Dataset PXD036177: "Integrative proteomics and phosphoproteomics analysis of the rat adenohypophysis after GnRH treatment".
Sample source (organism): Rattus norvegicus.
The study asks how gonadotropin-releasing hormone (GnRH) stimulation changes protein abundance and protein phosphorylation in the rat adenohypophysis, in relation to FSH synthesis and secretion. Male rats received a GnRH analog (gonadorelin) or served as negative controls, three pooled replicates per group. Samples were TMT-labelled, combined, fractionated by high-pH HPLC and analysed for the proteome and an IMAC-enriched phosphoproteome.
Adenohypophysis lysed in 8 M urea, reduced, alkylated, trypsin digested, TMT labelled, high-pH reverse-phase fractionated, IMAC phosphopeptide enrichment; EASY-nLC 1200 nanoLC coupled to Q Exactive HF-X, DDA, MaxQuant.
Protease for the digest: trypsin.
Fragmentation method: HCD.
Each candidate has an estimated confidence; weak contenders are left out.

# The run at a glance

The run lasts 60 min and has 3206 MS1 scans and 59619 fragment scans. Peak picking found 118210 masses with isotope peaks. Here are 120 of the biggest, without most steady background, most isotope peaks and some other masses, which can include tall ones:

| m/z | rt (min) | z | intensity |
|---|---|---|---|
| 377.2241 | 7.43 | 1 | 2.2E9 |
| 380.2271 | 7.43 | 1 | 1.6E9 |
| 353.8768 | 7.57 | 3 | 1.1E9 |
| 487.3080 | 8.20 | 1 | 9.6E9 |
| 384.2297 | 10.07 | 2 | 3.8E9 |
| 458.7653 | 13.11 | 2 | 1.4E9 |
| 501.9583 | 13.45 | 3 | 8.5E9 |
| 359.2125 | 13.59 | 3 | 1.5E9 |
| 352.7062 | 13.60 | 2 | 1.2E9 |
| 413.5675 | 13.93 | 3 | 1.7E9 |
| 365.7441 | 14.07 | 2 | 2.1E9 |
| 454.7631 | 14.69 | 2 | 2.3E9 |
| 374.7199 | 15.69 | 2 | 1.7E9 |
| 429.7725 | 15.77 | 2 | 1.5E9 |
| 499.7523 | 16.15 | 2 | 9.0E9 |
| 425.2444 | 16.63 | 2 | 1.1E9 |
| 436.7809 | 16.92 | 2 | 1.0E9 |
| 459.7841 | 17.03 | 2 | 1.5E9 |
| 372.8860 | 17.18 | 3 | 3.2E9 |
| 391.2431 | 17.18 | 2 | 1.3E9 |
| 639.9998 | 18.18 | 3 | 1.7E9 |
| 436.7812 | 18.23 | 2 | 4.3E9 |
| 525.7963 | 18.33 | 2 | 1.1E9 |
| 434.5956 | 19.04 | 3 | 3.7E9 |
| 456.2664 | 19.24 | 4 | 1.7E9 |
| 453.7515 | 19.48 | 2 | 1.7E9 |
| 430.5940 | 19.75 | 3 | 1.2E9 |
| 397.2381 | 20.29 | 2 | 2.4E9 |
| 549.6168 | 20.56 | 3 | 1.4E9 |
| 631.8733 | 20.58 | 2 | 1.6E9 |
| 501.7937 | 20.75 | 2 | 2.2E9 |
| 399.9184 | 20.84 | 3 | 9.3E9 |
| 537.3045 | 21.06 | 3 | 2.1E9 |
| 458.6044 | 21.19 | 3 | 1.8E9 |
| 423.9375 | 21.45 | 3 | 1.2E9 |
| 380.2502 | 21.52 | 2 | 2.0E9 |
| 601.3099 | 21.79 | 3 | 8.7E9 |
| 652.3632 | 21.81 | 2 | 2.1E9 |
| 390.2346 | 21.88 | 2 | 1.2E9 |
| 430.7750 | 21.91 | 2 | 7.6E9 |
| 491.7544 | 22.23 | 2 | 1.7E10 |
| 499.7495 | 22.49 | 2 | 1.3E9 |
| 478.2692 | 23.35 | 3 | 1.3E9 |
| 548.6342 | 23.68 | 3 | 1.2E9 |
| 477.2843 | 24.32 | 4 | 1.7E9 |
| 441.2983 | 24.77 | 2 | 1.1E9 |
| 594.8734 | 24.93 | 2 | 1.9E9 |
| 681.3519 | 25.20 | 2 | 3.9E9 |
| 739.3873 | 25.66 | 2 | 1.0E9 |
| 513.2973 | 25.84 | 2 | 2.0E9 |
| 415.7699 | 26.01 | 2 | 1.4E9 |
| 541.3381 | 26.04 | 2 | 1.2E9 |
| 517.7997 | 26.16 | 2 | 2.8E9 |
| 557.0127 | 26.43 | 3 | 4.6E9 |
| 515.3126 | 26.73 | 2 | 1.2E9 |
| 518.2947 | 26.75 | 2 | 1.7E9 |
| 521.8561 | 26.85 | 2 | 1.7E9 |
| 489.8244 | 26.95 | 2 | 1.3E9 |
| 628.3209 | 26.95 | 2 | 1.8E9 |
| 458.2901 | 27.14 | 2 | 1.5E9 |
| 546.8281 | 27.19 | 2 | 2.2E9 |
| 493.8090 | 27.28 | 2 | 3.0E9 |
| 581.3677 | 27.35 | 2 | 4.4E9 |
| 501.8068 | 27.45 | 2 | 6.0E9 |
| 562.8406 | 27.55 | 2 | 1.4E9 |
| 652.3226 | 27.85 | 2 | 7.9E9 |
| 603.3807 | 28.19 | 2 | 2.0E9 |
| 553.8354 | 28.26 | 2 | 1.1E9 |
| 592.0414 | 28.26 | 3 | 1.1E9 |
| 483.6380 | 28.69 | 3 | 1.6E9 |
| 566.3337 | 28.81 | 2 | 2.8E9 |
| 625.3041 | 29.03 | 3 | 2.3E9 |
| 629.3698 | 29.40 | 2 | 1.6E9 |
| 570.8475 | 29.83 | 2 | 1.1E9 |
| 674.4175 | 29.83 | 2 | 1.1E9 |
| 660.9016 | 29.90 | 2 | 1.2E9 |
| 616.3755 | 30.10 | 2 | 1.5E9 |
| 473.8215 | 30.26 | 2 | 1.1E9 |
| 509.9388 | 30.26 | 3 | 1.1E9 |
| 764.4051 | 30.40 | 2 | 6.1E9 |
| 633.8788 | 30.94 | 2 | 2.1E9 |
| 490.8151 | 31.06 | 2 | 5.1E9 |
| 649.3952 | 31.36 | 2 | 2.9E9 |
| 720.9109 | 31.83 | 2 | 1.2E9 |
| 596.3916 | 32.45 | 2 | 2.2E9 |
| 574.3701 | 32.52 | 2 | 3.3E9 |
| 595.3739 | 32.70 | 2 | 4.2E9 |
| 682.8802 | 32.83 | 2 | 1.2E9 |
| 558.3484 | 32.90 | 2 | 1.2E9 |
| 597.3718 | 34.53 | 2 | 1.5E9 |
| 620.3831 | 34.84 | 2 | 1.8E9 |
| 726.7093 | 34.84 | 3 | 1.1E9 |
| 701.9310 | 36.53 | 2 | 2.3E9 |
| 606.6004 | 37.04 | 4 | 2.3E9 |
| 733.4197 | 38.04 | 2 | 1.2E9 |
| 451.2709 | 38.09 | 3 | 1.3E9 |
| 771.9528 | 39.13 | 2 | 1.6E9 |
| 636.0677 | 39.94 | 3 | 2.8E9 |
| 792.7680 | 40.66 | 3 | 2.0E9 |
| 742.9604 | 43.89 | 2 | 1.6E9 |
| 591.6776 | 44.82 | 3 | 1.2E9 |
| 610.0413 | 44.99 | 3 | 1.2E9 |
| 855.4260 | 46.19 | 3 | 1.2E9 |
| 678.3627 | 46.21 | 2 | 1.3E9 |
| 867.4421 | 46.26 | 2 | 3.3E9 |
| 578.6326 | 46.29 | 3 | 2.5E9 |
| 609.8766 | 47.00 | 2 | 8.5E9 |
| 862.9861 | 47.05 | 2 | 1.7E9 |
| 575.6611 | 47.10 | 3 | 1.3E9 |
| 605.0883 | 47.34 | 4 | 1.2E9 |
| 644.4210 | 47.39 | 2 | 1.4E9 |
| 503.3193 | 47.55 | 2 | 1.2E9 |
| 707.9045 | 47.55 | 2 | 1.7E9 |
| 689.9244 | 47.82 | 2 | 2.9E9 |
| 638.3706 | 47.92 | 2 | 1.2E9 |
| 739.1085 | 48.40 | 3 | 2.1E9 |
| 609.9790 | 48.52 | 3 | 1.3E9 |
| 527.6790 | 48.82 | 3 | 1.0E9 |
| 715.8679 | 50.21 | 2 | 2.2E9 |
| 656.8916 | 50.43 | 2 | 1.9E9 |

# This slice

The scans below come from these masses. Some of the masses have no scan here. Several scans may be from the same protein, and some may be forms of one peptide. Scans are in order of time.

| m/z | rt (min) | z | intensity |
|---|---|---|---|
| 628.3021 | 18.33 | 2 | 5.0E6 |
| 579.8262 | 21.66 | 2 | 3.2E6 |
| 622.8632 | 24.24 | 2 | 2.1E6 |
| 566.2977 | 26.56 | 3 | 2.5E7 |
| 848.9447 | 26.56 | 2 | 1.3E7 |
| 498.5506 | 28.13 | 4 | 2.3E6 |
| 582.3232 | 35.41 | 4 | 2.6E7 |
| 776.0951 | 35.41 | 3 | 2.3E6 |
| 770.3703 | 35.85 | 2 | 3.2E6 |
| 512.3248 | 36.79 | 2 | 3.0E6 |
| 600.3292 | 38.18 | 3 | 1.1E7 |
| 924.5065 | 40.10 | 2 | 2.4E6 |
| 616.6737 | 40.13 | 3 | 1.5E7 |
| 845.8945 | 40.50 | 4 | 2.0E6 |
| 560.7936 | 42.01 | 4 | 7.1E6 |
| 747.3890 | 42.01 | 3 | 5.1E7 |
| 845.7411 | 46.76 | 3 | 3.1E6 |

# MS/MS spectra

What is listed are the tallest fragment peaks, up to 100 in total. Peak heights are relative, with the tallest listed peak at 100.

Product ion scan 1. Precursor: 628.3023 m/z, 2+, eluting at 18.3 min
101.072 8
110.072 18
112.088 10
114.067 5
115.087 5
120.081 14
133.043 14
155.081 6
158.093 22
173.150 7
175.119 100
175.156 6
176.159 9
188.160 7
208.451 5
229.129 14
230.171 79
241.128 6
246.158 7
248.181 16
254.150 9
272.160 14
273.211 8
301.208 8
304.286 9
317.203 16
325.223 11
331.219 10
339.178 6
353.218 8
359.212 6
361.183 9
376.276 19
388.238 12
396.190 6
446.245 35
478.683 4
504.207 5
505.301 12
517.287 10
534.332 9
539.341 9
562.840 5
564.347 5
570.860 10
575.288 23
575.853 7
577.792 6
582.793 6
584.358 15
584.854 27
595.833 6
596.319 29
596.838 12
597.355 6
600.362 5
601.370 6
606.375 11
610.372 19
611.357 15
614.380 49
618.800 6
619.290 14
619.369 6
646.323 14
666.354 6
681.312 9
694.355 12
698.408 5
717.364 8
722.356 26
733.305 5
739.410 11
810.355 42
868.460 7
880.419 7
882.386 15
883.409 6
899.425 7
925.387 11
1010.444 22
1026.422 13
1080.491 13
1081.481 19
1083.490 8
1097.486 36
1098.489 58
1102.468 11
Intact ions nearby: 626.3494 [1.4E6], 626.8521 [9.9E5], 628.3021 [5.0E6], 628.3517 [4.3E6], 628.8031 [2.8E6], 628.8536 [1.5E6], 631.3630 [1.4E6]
Peptide candidates:
1. (+229.16)-TDEFC(+57.02)QAR: near certain, 99%
Labelled peaks:
175.12  y1
230.17  intact tag
810.36  y6
446.25  b2
722.36  b4
575.29  b3
158.09  y1-NH3
1010.44  b6
1081.48  b7
882.39  b5
229.13  y2-NH3
133.04  imm. C(cam)
619.29  precursor-H2O++
120.08  imm. F
925.39  y7
112.09  imm. R-NH3
331.22  b1
681.31  y5
101.07  imm. Q
246.16  y2

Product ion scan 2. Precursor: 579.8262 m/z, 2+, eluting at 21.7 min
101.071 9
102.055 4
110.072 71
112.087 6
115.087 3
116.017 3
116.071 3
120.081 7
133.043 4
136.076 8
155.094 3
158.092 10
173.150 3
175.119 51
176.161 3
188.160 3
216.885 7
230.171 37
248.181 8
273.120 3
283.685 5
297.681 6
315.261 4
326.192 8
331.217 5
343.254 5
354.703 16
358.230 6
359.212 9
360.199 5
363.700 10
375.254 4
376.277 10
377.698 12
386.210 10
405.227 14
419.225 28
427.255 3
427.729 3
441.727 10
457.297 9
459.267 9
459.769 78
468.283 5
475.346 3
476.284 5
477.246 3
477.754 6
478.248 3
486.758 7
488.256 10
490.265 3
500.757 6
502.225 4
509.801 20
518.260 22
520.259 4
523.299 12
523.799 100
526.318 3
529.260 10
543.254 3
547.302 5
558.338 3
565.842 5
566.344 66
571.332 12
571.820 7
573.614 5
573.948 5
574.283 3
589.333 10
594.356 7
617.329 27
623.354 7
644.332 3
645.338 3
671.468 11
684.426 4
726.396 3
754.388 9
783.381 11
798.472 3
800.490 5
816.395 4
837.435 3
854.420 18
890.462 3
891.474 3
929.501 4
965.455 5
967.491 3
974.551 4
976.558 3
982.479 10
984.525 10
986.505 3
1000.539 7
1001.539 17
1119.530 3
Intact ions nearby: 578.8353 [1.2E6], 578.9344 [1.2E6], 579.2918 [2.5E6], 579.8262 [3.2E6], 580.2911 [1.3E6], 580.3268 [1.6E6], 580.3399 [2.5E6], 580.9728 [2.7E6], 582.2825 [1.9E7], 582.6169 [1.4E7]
Peptide candidates:
1. (+229.16)-LNNLNADR: likely, 65%
Labelled peaks:
175.12  y1
230.17  intact tag
571.33  b3
984.53  b7
158.09  y1-NH3
457.30  b2
112.09  imm. R-NH3
343.25  b1
816.40  y7
684.43  b4
315.26  a1
798.47  b5
273.12  y2-NH3
967.49  b7-NH3

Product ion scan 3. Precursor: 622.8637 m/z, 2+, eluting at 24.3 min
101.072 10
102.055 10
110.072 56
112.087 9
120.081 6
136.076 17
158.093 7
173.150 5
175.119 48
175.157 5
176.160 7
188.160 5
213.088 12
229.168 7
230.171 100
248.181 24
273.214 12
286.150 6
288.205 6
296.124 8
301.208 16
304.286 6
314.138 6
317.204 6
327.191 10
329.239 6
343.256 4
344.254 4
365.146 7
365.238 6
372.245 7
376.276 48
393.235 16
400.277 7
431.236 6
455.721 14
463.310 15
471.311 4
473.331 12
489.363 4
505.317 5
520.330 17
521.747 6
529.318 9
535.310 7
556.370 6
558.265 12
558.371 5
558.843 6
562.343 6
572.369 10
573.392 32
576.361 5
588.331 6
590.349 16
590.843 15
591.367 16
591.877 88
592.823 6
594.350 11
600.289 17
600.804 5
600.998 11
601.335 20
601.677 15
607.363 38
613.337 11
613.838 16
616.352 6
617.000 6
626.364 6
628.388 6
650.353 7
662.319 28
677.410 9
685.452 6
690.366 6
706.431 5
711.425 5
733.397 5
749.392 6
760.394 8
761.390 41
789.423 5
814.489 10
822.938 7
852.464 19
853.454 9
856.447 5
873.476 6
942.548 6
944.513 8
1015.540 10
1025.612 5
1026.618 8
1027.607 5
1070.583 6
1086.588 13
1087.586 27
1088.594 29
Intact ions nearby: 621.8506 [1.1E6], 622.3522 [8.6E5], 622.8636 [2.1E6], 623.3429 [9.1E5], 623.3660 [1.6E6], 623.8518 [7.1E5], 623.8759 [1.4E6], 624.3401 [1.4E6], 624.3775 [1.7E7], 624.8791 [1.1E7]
Peptide candidates:
1. (+229.16)-AALSIEQQR: very likely, 90%
Labelled peaks:
230.17  intact tag
175.12  y1
301.21  b1
273.21  a1
814.49  b6
572.37  b4
101.07  imm. Q
102.06  imm. E
112.09  imm. R-NH3
760.39  y6
944.51  y8
158.09  y1-NH3
372.25  b2
685.45  b5
431.24  y3
286.15  y2-NH3
942.55  b7
873.48  y7
856.45  y7-NH3
344.25  a2

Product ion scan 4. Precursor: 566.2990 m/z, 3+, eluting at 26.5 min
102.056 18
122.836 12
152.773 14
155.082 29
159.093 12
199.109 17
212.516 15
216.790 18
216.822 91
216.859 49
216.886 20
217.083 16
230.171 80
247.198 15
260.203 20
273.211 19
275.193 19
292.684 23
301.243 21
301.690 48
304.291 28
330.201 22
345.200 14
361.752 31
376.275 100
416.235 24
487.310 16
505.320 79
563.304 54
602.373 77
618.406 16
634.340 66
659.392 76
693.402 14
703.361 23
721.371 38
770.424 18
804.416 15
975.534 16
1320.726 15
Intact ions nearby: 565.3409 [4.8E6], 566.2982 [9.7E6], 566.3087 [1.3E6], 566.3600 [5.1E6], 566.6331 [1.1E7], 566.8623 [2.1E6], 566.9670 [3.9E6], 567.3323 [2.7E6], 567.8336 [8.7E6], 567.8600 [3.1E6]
Peptide candidates:
1. (+229.16)-DAFASTSEGPEK(+229.16): near certain, 99%
Labelled peaks:
376.28  y1
230.17  intact tag
505.32  y2
602.37  y3
659.39  y4
634.34  b4
563.30  b3
301.69  y3++
721.37  b5
155.08  GP internal
416.24  b2
292.68  y3-H2O++
703.36  b5-H2O
330.20  y4++
770.42  y5-H2O
102.06  imm. E
217.08  SE internal
487.31  y2-H2O
804.42  b6-H2O
345.20  b1

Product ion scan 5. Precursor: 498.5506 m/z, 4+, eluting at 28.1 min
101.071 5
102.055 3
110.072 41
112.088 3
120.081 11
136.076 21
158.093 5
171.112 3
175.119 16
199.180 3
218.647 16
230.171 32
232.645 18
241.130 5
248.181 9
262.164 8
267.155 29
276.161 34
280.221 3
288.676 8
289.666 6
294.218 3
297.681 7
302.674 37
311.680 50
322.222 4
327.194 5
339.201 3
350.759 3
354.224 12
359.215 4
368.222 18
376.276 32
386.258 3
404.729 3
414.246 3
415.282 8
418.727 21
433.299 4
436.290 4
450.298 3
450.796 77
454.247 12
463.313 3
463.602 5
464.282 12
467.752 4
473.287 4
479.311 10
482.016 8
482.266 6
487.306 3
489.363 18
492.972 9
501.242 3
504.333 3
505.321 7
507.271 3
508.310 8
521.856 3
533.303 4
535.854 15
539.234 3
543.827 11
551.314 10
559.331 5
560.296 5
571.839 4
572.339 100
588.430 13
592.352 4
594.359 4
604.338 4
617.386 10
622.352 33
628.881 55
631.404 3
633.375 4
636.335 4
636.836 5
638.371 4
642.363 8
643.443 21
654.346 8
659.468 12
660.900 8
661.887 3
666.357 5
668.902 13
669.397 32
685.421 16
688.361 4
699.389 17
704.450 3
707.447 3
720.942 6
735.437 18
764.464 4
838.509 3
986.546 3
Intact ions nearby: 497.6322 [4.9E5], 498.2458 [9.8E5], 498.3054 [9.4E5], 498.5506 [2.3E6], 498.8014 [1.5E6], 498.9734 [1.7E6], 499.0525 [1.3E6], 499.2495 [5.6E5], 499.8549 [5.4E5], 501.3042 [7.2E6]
Peptide candidates:
1. (+229.16)-PHSALLGADTRPGLK(+229.16): near certain, 99%
Labelled peaks:
572.34  y9++
450.80  y6++
628.88  y10++
311.68  b4++
110.07  imm. H
302.67  b4-H2O++
276.16  b3++
622.35  b4
376.28  y1
230.17  intact tag
267.16  b3-H2O++
735.44  b5
232.65  b2++
489.36  y2
368.22  b5++
685.42  y11++
464.28  b2
543.83  y8++
551.31  b3
508.31  y7++
720.94  y12++
594.36  a4
359.22  b5-H2O++
436.29  a2
533.30  b3-H2O
322.22  y4++
604.34  b4-H2O
764.46  y13++
112.09  imm. R-NH3
171.11  LG internal

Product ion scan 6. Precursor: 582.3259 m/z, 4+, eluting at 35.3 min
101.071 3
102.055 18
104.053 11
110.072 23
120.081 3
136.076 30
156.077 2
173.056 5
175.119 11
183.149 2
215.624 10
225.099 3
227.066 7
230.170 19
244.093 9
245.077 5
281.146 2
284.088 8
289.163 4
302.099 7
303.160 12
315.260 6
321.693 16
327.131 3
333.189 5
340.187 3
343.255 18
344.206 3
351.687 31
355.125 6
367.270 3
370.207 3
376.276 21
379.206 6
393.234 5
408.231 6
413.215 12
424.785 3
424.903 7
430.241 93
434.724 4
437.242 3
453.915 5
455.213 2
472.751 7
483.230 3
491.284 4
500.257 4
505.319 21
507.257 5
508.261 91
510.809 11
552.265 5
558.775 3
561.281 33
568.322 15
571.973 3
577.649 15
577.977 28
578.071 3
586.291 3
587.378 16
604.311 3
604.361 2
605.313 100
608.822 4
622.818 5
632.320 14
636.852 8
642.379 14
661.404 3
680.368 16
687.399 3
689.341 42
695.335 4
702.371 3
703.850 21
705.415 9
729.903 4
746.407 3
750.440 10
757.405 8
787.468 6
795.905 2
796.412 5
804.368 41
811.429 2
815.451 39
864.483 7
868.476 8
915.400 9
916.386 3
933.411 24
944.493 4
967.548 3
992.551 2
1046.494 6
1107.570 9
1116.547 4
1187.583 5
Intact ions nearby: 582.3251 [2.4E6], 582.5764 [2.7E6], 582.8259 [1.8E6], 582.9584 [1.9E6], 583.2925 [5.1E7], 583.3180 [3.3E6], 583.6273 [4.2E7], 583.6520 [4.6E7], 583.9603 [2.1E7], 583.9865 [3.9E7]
Peptide candidates:
1. (+229.16)-FNLTYVSHDGDDK(+229.16)K(+229.16): near certain, 99%
Labelled peaks:
136.08  imm. Y
110.07  imm. H
376.28  y1
230.17  intact tag
680.37  y8++
568.32  y6++
510.81  y5++
705.42  b4
636.85  y7++
868.48  b5
424.90  y7+++
453.92  y8+++
729.90  y9++
491.28  b2
424.79  y3++
367.27  y2++
120.08  imm. F
687.40  b4-H2O
967.55  b6
578.07  precursor-NH3++++
604.36  b3
811.43  y10++

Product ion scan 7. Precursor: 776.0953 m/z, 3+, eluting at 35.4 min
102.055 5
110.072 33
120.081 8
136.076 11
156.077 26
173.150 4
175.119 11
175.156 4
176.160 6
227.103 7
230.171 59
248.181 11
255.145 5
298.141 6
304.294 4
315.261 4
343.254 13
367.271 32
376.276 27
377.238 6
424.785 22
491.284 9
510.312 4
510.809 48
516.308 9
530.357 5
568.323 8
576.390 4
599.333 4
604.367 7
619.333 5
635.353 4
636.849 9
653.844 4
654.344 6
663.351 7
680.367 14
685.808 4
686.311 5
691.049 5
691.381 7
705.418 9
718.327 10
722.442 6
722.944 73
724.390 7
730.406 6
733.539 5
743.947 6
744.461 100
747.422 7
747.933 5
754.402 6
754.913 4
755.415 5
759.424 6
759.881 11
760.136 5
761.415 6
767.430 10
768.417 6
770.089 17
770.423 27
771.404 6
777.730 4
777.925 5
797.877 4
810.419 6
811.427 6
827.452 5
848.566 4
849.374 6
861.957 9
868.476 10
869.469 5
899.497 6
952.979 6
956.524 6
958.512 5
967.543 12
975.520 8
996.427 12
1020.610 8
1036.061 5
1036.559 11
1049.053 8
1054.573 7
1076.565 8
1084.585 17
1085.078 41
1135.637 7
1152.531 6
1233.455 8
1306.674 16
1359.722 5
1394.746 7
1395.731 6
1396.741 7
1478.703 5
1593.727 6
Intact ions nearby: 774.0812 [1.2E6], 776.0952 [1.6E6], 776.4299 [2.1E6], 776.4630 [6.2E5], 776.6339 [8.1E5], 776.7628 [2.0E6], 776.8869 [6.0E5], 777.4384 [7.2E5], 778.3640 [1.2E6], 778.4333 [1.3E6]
The same neutral mass as scan 6, in a different charge state and at about the same time. The peaks in common include scan 6's y1, y2++, y3++, y5++, y6++, y7++, y8++ and y10++.
Peptide candidates:
1. (+229.16)-FNLTYVSHDGDDK(+229.16)K(+229.16): near certain, 99%
Labelled peaks:
230.17  intact tag
510.81  y5++
110.07  imm. H
367.27  y2++
376.28  y1
770.42  precursor-NH3+++
424.79  y3++
770.09  precursor-H2O+++
1306.67  b9
680.37  y8++
967.54  b6
136.08  imm. Y
1036.56  b7-H2O
868.48  b5
636.85  y7++
491.28  b2
705.42  b4
861.96  y11++
1020.61  y5
120.08  imm. F
975.52  y13++
568.32  y6++
1054.57  b7
604.37  b3
1135.64  y6
654.34  b9++ 13C
377.24  b1
811.43  y10++
1593.73  b12
733.54  y2
1478.70  b11
1359.72  y8
848.57  y3
653.84  b9++

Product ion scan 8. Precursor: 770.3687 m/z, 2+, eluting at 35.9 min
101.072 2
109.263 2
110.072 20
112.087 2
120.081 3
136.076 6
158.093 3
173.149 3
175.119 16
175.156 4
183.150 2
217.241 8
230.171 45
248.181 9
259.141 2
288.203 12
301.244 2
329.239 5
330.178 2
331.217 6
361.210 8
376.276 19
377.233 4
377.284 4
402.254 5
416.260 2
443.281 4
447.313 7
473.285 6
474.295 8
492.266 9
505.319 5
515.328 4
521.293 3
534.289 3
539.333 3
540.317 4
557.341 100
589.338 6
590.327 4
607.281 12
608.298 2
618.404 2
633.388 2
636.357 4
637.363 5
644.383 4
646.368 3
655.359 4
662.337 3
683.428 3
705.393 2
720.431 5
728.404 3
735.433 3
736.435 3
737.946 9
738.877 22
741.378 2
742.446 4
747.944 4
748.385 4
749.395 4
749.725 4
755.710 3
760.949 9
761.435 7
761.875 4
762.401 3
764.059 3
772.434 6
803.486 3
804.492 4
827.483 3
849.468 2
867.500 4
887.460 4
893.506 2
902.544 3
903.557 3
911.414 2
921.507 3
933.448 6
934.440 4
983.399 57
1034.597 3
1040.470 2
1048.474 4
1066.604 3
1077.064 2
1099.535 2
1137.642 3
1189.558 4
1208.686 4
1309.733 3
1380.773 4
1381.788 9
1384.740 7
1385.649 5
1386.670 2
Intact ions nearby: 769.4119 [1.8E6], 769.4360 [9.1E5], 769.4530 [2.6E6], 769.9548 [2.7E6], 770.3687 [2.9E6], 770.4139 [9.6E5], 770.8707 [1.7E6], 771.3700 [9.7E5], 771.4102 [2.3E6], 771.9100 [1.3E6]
Peptide candidates:
1. (+229.16)-FDDC(+57.02)TDPLATR: very likely, 95%
Labelled peaks:
557.34  y5
983.40  b6
230.17  intact tag
175.12  y1
492.27  b2
933.45  y8
1048.47  y9
540.32  y5-NH3
158.09  y1-NH3
120.08  imm. F
539.33  y5-H2O
259.14  y2-NH3
330.18  y3-NH3
112.09  imm. R-NH3
Probably co-isolated: (+229.16)-TAAYVNAIEK(+229.16) [z=2] - y1 376.28, b2 402.25, y2 505.32, y3 618.40, b4 636.36, y5 803.49, b6 849.47

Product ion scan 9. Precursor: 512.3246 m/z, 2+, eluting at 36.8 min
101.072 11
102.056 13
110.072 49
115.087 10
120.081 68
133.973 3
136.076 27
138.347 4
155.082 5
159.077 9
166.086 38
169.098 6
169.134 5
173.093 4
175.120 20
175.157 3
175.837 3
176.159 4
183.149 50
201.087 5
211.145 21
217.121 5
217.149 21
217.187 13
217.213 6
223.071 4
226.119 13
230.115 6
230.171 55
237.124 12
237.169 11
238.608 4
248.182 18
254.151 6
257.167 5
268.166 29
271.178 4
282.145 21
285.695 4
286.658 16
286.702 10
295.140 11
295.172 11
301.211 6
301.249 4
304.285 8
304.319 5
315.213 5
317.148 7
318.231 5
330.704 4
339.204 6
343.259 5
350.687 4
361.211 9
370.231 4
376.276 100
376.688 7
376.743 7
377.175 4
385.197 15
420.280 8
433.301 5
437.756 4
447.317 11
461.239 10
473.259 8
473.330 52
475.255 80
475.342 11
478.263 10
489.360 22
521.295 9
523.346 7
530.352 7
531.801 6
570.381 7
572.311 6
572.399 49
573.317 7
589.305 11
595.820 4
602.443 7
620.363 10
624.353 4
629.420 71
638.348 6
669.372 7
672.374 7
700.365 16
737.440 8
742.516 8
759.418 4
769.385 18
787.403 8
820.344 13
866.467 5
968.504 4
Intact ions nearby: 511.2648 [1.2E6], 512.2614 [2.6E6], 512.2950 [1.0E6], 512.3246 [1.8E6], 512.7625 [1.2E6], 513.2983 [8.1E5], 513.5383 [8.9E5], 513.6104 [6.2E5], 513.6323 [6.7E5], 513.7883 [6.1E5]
Peptide candidates:
1. (+42.01)-AAPLGPVK(+229.16): near certain, 99%
Labelled peaks:
376.28  y1
629.42  y4
230.17  intact tag
572.40  y3
268.17  PLG internal
282.15  b3
475.34  y2
420.28  y6++
339.20  APLG internal
254.15  a3
315.21  y4++

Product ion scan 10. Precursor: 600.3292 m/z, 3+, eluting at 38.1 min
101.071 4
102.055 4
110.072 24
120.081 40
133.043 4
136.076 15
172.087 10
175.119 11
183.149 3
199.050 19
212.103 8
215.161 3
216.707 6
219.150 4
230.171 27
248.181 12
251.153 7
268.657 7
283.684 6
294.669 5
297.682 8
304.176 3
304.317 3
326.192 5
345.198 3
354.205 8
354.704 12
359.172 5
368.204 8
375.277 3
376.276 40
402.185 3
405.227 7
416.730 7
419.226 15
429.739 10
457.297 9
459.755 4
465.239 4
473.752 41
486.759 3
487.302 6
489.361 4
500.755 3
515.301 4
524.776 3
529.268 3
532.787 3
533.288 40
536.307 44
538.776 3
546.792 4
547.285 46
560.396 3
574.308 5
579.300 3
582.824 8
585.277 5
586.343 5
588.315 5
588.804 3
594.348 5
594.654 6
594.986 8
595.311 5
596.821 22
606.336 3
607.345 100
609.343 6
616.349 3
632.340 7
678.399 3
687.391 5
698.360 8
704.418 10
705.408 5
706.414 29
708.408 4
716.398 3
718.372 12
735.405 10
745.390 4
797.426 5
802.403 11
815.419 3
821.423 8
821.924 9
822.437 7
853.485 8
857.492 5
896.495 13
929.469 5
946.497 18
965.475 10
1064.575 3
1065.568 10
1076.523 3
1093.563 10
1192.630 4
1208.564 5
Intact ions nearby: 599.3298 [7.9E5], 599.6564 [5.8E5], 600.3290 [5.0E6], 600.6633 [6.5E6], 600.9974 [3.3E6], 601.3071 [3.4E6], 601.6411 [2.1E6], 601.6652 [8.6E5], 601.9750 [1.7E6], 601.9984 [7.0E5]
Peptide candidates:
1. (+229.16)-RDSFPNFVAC(+57.02)K(+229.16): near certain, 99%
Labelled peaks:
607.35  y3
547.29  b7++
536.31  y2
473.75  b6++
376.28  y1
120.08  imm. F
706.41  y4
230.17  intact tag
596.82  b8++
946.50  b6
718.37  b4-NH3
1065.57  a7
1093.56  b7
735.41  b4
853.49  y5
212.10  PN internal
594.99  precursor-NH3+++ 13C
368.20  b4++
416.73  b5++
251.15  b2++
268.66  y2++
632.34  b9++
594.65  precursor-NH3+++
294.67  b3++
359.17  FPN internal
929.47  b6-NH3
1192.63  b8
465.24  b6-NH3++
133.04  imm. C(cam)
1064.58  y7
532.79  y7++
304.18  y3++
345.20  y4-NH3++
815.42  b5-NH3
538.78  b7-NH3++
Probably co-isolated: (+229.16)-IGGHGGEYGEEALQR [z=3] - y1 175.12, b3 457.30, y4 487.30, y6 745.39, y7 802.40, y8 965.48, y11 1208.56

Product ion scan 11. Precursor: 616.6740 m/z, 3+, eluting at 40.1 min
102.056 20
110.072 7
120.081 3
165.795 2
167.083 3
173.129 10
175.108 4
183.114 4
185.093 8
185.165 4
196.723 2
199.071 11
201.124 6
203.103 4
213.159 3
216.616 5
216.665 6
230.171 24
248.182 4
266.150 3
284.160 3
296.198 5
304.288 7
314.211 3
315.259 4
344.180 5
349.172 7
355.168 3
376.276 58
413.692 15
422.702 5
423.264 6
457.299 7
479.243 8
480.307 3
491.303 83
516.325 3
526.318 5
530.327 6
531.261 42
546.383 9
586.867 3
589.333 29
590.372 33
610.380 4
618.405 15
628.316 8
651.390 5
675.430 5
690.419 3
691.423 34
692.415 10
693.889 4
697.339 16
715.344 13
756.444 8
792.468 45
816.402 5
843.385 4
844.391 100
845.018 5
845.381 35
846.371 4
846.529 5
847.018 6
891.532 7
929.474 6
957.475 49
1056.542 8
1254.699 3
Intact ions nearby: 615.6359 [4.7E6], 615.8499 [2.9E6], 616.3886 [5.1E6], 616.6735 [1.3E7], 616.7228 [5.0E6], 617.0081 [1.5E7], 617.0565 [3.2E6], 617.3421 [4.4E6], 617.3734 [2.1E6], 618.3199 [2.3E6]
Peptide candidates:
1. (+229.16)-GEDPSELVTTVDK(+229.16): near certain, 99%
Labelled peaks:
844.39  b6
491.30  y2
376.28  y1
957.48  b7
792.47  y5
531.26  b3
691.42  y4
590.37  y3
230.17  intact tag
102.06  imm. E
697.34  b5-H2O
715.34  b5
173.13  VT-CO internal
628.32  b4
1056.54  b8
185.09  PS internal
891.53  y6
929.47  a7
201.12  VT internal
296.20  LVT-H2O internal
183.11  VT-H2O internal
185.17  LV-CO internal
203.10  TT internal
175.11  TT-CO internal
167.08  PS-H2O internal
314.21  LVT internal
213.16  LV internal

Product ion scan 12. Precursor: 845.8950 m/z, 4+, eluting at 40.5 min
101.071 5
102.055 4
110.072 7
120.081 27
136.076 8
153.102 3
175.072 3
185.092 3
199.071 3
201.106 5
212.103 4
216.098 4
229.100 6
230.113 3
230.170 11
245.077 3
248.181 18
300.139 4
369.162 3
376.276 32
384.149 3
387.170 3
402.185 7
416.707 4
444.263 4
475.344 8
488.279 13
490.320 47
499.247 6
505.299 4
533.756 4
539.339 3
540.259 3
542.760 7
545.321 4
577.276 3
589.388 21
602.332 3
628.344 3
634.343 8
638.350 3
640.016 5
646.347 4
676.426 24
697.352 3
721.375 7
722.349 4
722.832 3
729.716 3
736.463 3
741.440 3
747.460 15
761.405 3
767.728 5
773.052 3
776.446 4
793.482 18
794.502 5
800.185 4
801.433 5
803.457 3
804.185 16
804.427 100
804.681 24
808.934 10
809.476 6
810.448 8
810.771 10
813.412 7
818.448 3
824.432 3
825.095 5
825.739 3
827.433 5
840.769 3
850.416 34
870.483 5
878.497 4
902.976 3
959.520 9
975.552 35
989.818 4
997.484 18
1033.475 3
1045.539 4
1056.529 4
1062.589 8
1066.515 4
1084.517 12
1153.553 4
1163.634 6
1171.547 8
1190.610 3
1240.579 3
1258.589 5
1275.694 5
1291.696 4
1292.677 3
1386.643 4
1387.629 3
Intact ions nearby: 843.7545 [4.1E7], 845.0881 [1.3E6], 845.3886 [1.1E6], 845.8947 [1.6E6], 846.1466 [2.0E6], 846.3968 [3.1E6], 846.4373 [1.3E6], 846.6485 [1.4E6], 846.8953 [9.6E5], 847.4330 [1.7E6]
Peptide candidates:
1. (+229.16)-FQESEFSSSQGEDEN(+0.98)SAQTSPMASVNK(+229.16): toss-up, 50%
2. (+229.16)-FQESEFSSSQ(+0.98)GEDENSAQTSPMASVNK(+229.16): long shot, 25%
3. (+229.16)-FQESEFSSSQGEDENSAQ(+0.98)TSPMASVNK(+229.16): long shot, 10%
4. (+229.16)-FQESEFSSSQGEDENSAQTSPMASVNK(+229.16) isolated at M+1: long shot, 5%
The 1 Da shift has two readings: isotope or deamidation.
Labelled peaks for the leading candidate:
490.32  y2
975.55  y7
850.42  b5
376.28  y1
120.08  imm. F
676.43  y4
589.39  y3
997.48  b6
747.46  y5
488.28  y7++
1084.52  b7
230.17  intact tag
1062.59  y8
634.34  b3
1171.55  b8
721.38  b4
1163.63  y9
229.10  PM internal
101.07  imm. Q
201.11  PM-CO internal
1258.59  b9
646.35  y10++
300.14  PMA internal
102.06  imm. E
216.10  SQ internal
1153.55  b8-H2O
1066.52  b7-H2O
878.50  y6
1291.70  y10
1386.64  b10
212.10  QT-H2O internal
1056.53  a7
505.30  b2
387.17  SPMA internal
1240.58  b9-H2O
185.09  SP internal
175.07  SS internal
245.08  ED internal
230.11  QT internal

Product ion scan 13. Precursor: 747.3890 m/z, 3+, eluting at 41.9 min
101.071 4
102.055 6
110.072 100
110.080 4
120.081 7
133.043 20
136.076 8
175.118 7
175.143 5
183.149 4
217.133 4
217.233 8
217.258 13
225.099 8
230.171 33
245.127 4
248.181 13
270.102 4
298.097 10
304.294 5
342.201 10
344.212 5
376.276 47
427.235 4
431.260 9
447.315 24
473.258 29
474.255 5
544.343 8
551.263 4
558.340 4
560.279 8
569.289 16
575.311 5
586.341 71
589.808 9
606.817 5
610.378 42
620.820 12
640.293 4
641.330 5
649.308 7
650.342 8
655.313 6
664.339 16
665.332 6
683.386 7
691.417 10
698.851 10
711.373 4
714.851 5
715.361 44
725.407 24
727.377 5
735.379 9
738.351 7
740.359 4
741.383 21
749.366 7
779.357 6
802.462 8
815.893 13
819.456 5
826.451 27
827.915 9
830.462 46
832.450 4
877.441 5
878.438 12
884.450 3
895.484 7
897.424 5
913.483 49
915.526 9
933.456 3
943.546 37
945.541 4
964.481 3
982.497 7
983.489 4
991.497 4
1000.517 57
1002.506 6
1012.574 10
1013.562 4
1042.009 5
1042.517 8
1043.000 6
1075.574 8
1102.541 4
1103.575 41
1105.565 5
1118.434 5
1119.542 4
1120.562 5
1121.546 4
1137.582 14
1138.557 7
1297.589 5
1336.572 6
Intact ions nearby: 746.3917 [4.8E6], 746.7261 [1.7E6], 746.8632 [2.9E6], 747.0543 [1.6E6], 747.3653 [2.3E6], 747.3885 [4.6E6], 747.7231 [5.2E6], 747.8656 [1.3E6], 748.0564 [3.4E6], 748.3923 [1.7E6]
Peptide candidates:
1. (+229.16)-NEIPFLC(+57.02)HSSTDYAK(+229.16): near certain, 99%
Labelled peaks:
110.07  imm. H
586.34  b3
1000.52  y7
913.48  y6
376.28  y1
830.46  b5
610.38  y3
1103.58  b7
943.55  b6
230.17  intact tag
473.26  b2
826.45  y5
725.41  y4
447.32  y2
741.38  precursor-H2O+++
133.04  imm. C(cam)
664.34  b9++
569.29  y8++
1137.58  y8
815.89  b12++
620.82  b8++
698.85  b10-H2O++
298.10  C(+57.02)H internal
827.92  y12++
225.10  HS internal
136.08  imm. Y
802.46  a5
560.28  y8-H2O++
120.08  imm. F
749.37  b11-H2O++
649.31  y9++
982.50  y7-H2O
895.48  y6-H2O
683.39  b4
102.06  imm. E
1120.56  y8-NH3
344.21  b1
897.42  b13++
558.34  a3
640.29  y9-H2O++
270.10  C(+57.02)H-CO internal
217.13  PF-CO internal
245.13  PF internal
983.49  y7-NH3
884.45  y13++

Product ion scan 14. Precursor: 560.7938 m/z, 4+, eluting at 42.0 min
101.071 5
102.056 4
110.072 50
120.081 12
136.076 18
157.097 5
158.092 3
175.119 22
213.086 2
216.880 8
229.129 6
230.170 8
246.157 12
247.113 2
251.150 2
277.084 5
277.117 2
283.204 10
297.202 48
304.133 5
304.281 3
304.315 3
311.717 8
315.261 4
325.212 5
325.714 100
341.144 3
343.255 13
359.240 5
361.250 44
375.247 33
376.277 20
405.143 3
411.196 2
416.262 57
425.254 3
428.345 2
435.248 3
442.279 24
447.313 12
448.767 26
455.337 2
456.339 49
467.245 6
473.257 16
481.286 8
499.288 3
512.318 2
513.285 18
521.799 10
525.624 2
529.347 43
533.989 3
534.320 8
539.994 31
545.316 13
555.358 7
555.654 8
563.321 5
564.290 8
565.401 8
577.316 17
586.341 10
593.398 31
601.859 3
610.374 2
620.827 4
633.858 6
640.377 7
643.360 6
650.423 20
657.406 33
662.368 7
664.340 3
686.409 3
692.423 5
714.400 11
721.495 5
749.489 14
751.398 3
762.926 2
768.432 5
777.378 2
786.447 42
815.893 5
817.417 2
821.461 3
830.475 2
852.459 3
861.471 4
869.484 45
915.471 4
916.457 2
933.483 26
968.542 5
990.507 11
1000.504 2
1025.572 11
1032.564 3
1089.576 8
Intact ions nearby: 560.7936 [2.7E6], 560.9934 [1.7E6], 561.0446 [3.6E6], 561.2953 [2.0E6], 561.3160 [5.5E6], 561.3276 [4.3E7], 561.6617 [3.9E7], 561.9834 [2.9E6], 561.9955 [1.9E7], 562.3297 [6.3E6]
Same neutral mass as scan 13, in a different charge state and at about the same time. Shared peaks include scan 13's b2, b3, b8++, b9++, b12++, y1, y2 and y3.
Peptide candidates:
1. (+229.16)-NEIPFLC(+57.02)HSSTDYAK(+229.16): very likely, 90%
Labelled peaks:
110.07  imm. H
376.28  y1
136.08  imm. Y
473.26  b2
120.08  imm. F
447.31  y2
586.34  b3
230.17  intact tag
815.89  b12++
620.83  b8++
102.06  imm. E
664.34  b9++
610.37  y3

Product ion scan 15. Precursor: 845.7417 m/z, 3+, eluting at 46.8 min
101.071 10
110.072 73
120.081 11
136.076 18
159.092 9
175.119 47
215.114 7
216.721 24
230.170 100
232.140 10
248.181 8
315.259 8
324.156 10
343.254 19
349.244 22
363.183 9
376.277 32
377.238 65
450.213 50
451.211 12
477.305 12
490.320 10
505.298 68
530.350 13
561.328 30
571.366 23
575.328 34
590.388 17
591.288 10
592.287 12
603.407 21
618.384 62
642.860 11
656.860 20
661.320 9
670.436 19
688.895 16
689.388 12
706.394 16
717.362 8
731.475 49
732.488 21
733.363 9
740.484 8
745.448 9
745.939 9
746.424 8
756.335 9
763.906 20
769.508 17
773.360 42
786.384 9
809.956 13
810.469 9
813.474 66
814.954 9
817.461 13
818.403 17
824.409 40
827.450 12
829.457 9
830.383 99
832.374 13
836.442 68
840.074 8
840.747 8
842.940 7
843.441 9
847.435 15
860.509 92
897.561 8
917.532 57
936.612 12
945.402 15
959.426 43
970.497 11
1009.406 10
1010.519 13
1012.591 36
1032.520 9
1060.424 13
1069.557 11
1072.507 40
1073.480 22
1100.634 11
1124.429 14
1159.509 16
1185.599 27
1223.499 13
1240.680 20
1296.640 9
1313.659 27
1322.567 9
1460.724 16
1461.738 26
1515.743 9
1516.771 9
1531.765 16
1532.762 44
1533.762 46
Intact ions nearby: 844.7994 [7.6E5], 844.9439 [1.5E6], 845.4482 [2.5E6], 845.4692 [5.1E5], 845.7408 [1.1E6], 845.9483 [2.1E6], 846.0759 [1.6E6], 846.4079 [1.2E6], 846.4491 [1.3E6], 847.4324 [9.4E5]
Peptide candidates:
1. (+229.16)-IIDVVQDHYVDWEQDM(+15.99)ER: near certain, 99%
Labelled peaks:
230.17  intact tag
110.07  imm. H
175.12  y1
824.41  precursor-CH4SO+++
1012.59  b7
575.33  b8++
571.37  b3
763.91  b11++
656.86  b9++
670.44  b4
343.25  b1
136.08  imm. Y
769.51  b5
1159.51  y9-CH4SO
706.39  b10++
945.40  y7-CH4SO
1124.43  y8
1223.50  y9
101.07  imm. Q
1009.41  y7
1322.57  y10-CH4SO
159.09  imm. W
897.56  b6
315.26  a1
Probably co-isolated: (+229.16)-FQLLEGPPESMGR [z=2] - y2 232.14, y3 363.18, y4 450.21, b2 505.30, b3 618.38, y7 773.36, y8 830.38, b5 860.51, b6 917.53, y9 959.43, y10 1072.51, y11 1185.60, b9 1240.68, y12 1313.66

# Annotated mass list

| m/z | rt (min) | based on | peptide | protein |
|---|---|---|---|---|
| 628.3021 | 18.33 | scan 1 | (+229.16)-TDEFC(+57.02)QAR | Lemd2 |
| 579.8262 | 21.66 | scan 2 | (+229.16)-LNNLNADR (uncertain) | a variant or close relative of Scrib, if the peptide is right |
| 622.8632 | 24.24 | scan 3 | (+229.16)-AALSIEQQR | Dhx35 |
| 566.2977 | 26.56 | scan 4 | (+229.16)-DAFASTSEGPEK(+229.16) | Fam169a |
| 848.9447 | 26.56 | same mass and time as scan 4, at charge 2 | (+229.16)-DAFASTSEGPEK(+229.16) | Fam169a |
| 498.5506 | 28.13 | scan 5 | (+229.16)-PHSALLGADTRPGLK(+229.16) | Lemd2 |
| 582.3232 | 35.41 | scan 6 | (+229.16)-FNLTYVSHDGDDK(+229.16)K(+229.16) | Tars1 |
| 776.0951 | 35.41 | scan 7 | (+229.16)-FNLTYVSHDGDDK(+229.16)K(+229.16) | Tars1 |
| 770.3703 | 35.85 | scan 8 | (+229.16)-FDDC(+57.02)TDPLATR | Dhx35 |
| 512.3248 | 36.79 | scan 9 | (+42.01)-AAPLGPVK(+229.16) | Dhx35 |
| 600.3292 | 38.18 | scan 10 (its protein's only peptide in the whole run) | (+229.16)-RDSFPNFVAC(+57.02)K(+229.16) | Ndufb7 (rests on one peptide) |
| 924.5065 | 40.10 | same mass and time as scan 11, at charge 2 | (+229.16)-GEDPSELVTTVDK(+229.16) | Lemd2 |
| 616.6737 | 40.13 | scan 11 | (+229.16)-GEDPSELVTTVDK(+229.16) | Lemd2 |
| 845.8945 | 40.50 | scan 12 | (+229.16)-FQESEFSSSQGEDEN(+0.98)SAQTSPMASVNK(+229.16) (uncertain) | Fam169a |
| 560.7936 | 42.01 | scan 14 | (+229.16)-NEIPFLC(+57.02)HSSTDYAK(+229.16) | Fam169a |
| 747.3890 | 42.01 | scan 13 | (+229.16)-NEIPFLC(+57.02)HSSTDYAK(+229.16) | Fam169a |
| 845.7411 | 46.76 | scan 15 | (+229.16)-IIDVVQDHYVDWEQDM(+15.99)ER | Lemd2 |

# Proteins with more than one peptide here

- Scans 1, 5, 11 and 15: 4 peptides of LEM domain nuclear envelope protein 2 (Lemd2, A0ABK0LKT7). These scans cover residues 159-173, 244-251, 327-339 and 405-422 of its 490 residues.
- Scans 3, 8 and 9: 3 peptides of Probable ATP-dependent RNA helicase DHX35 (Dhx35, A0A0G2JTM6). These scans cover residues 2-9, 43-51 and 138-148 of its 703 residues.
- Scans 4, 12, 13 and 14: 3 peptides of Family with sequence similarity 169, member A (Fam169a, A0A8I6G2A6). These scans cover residues 135-149, 311-322 and 343-369 of its 666 residues.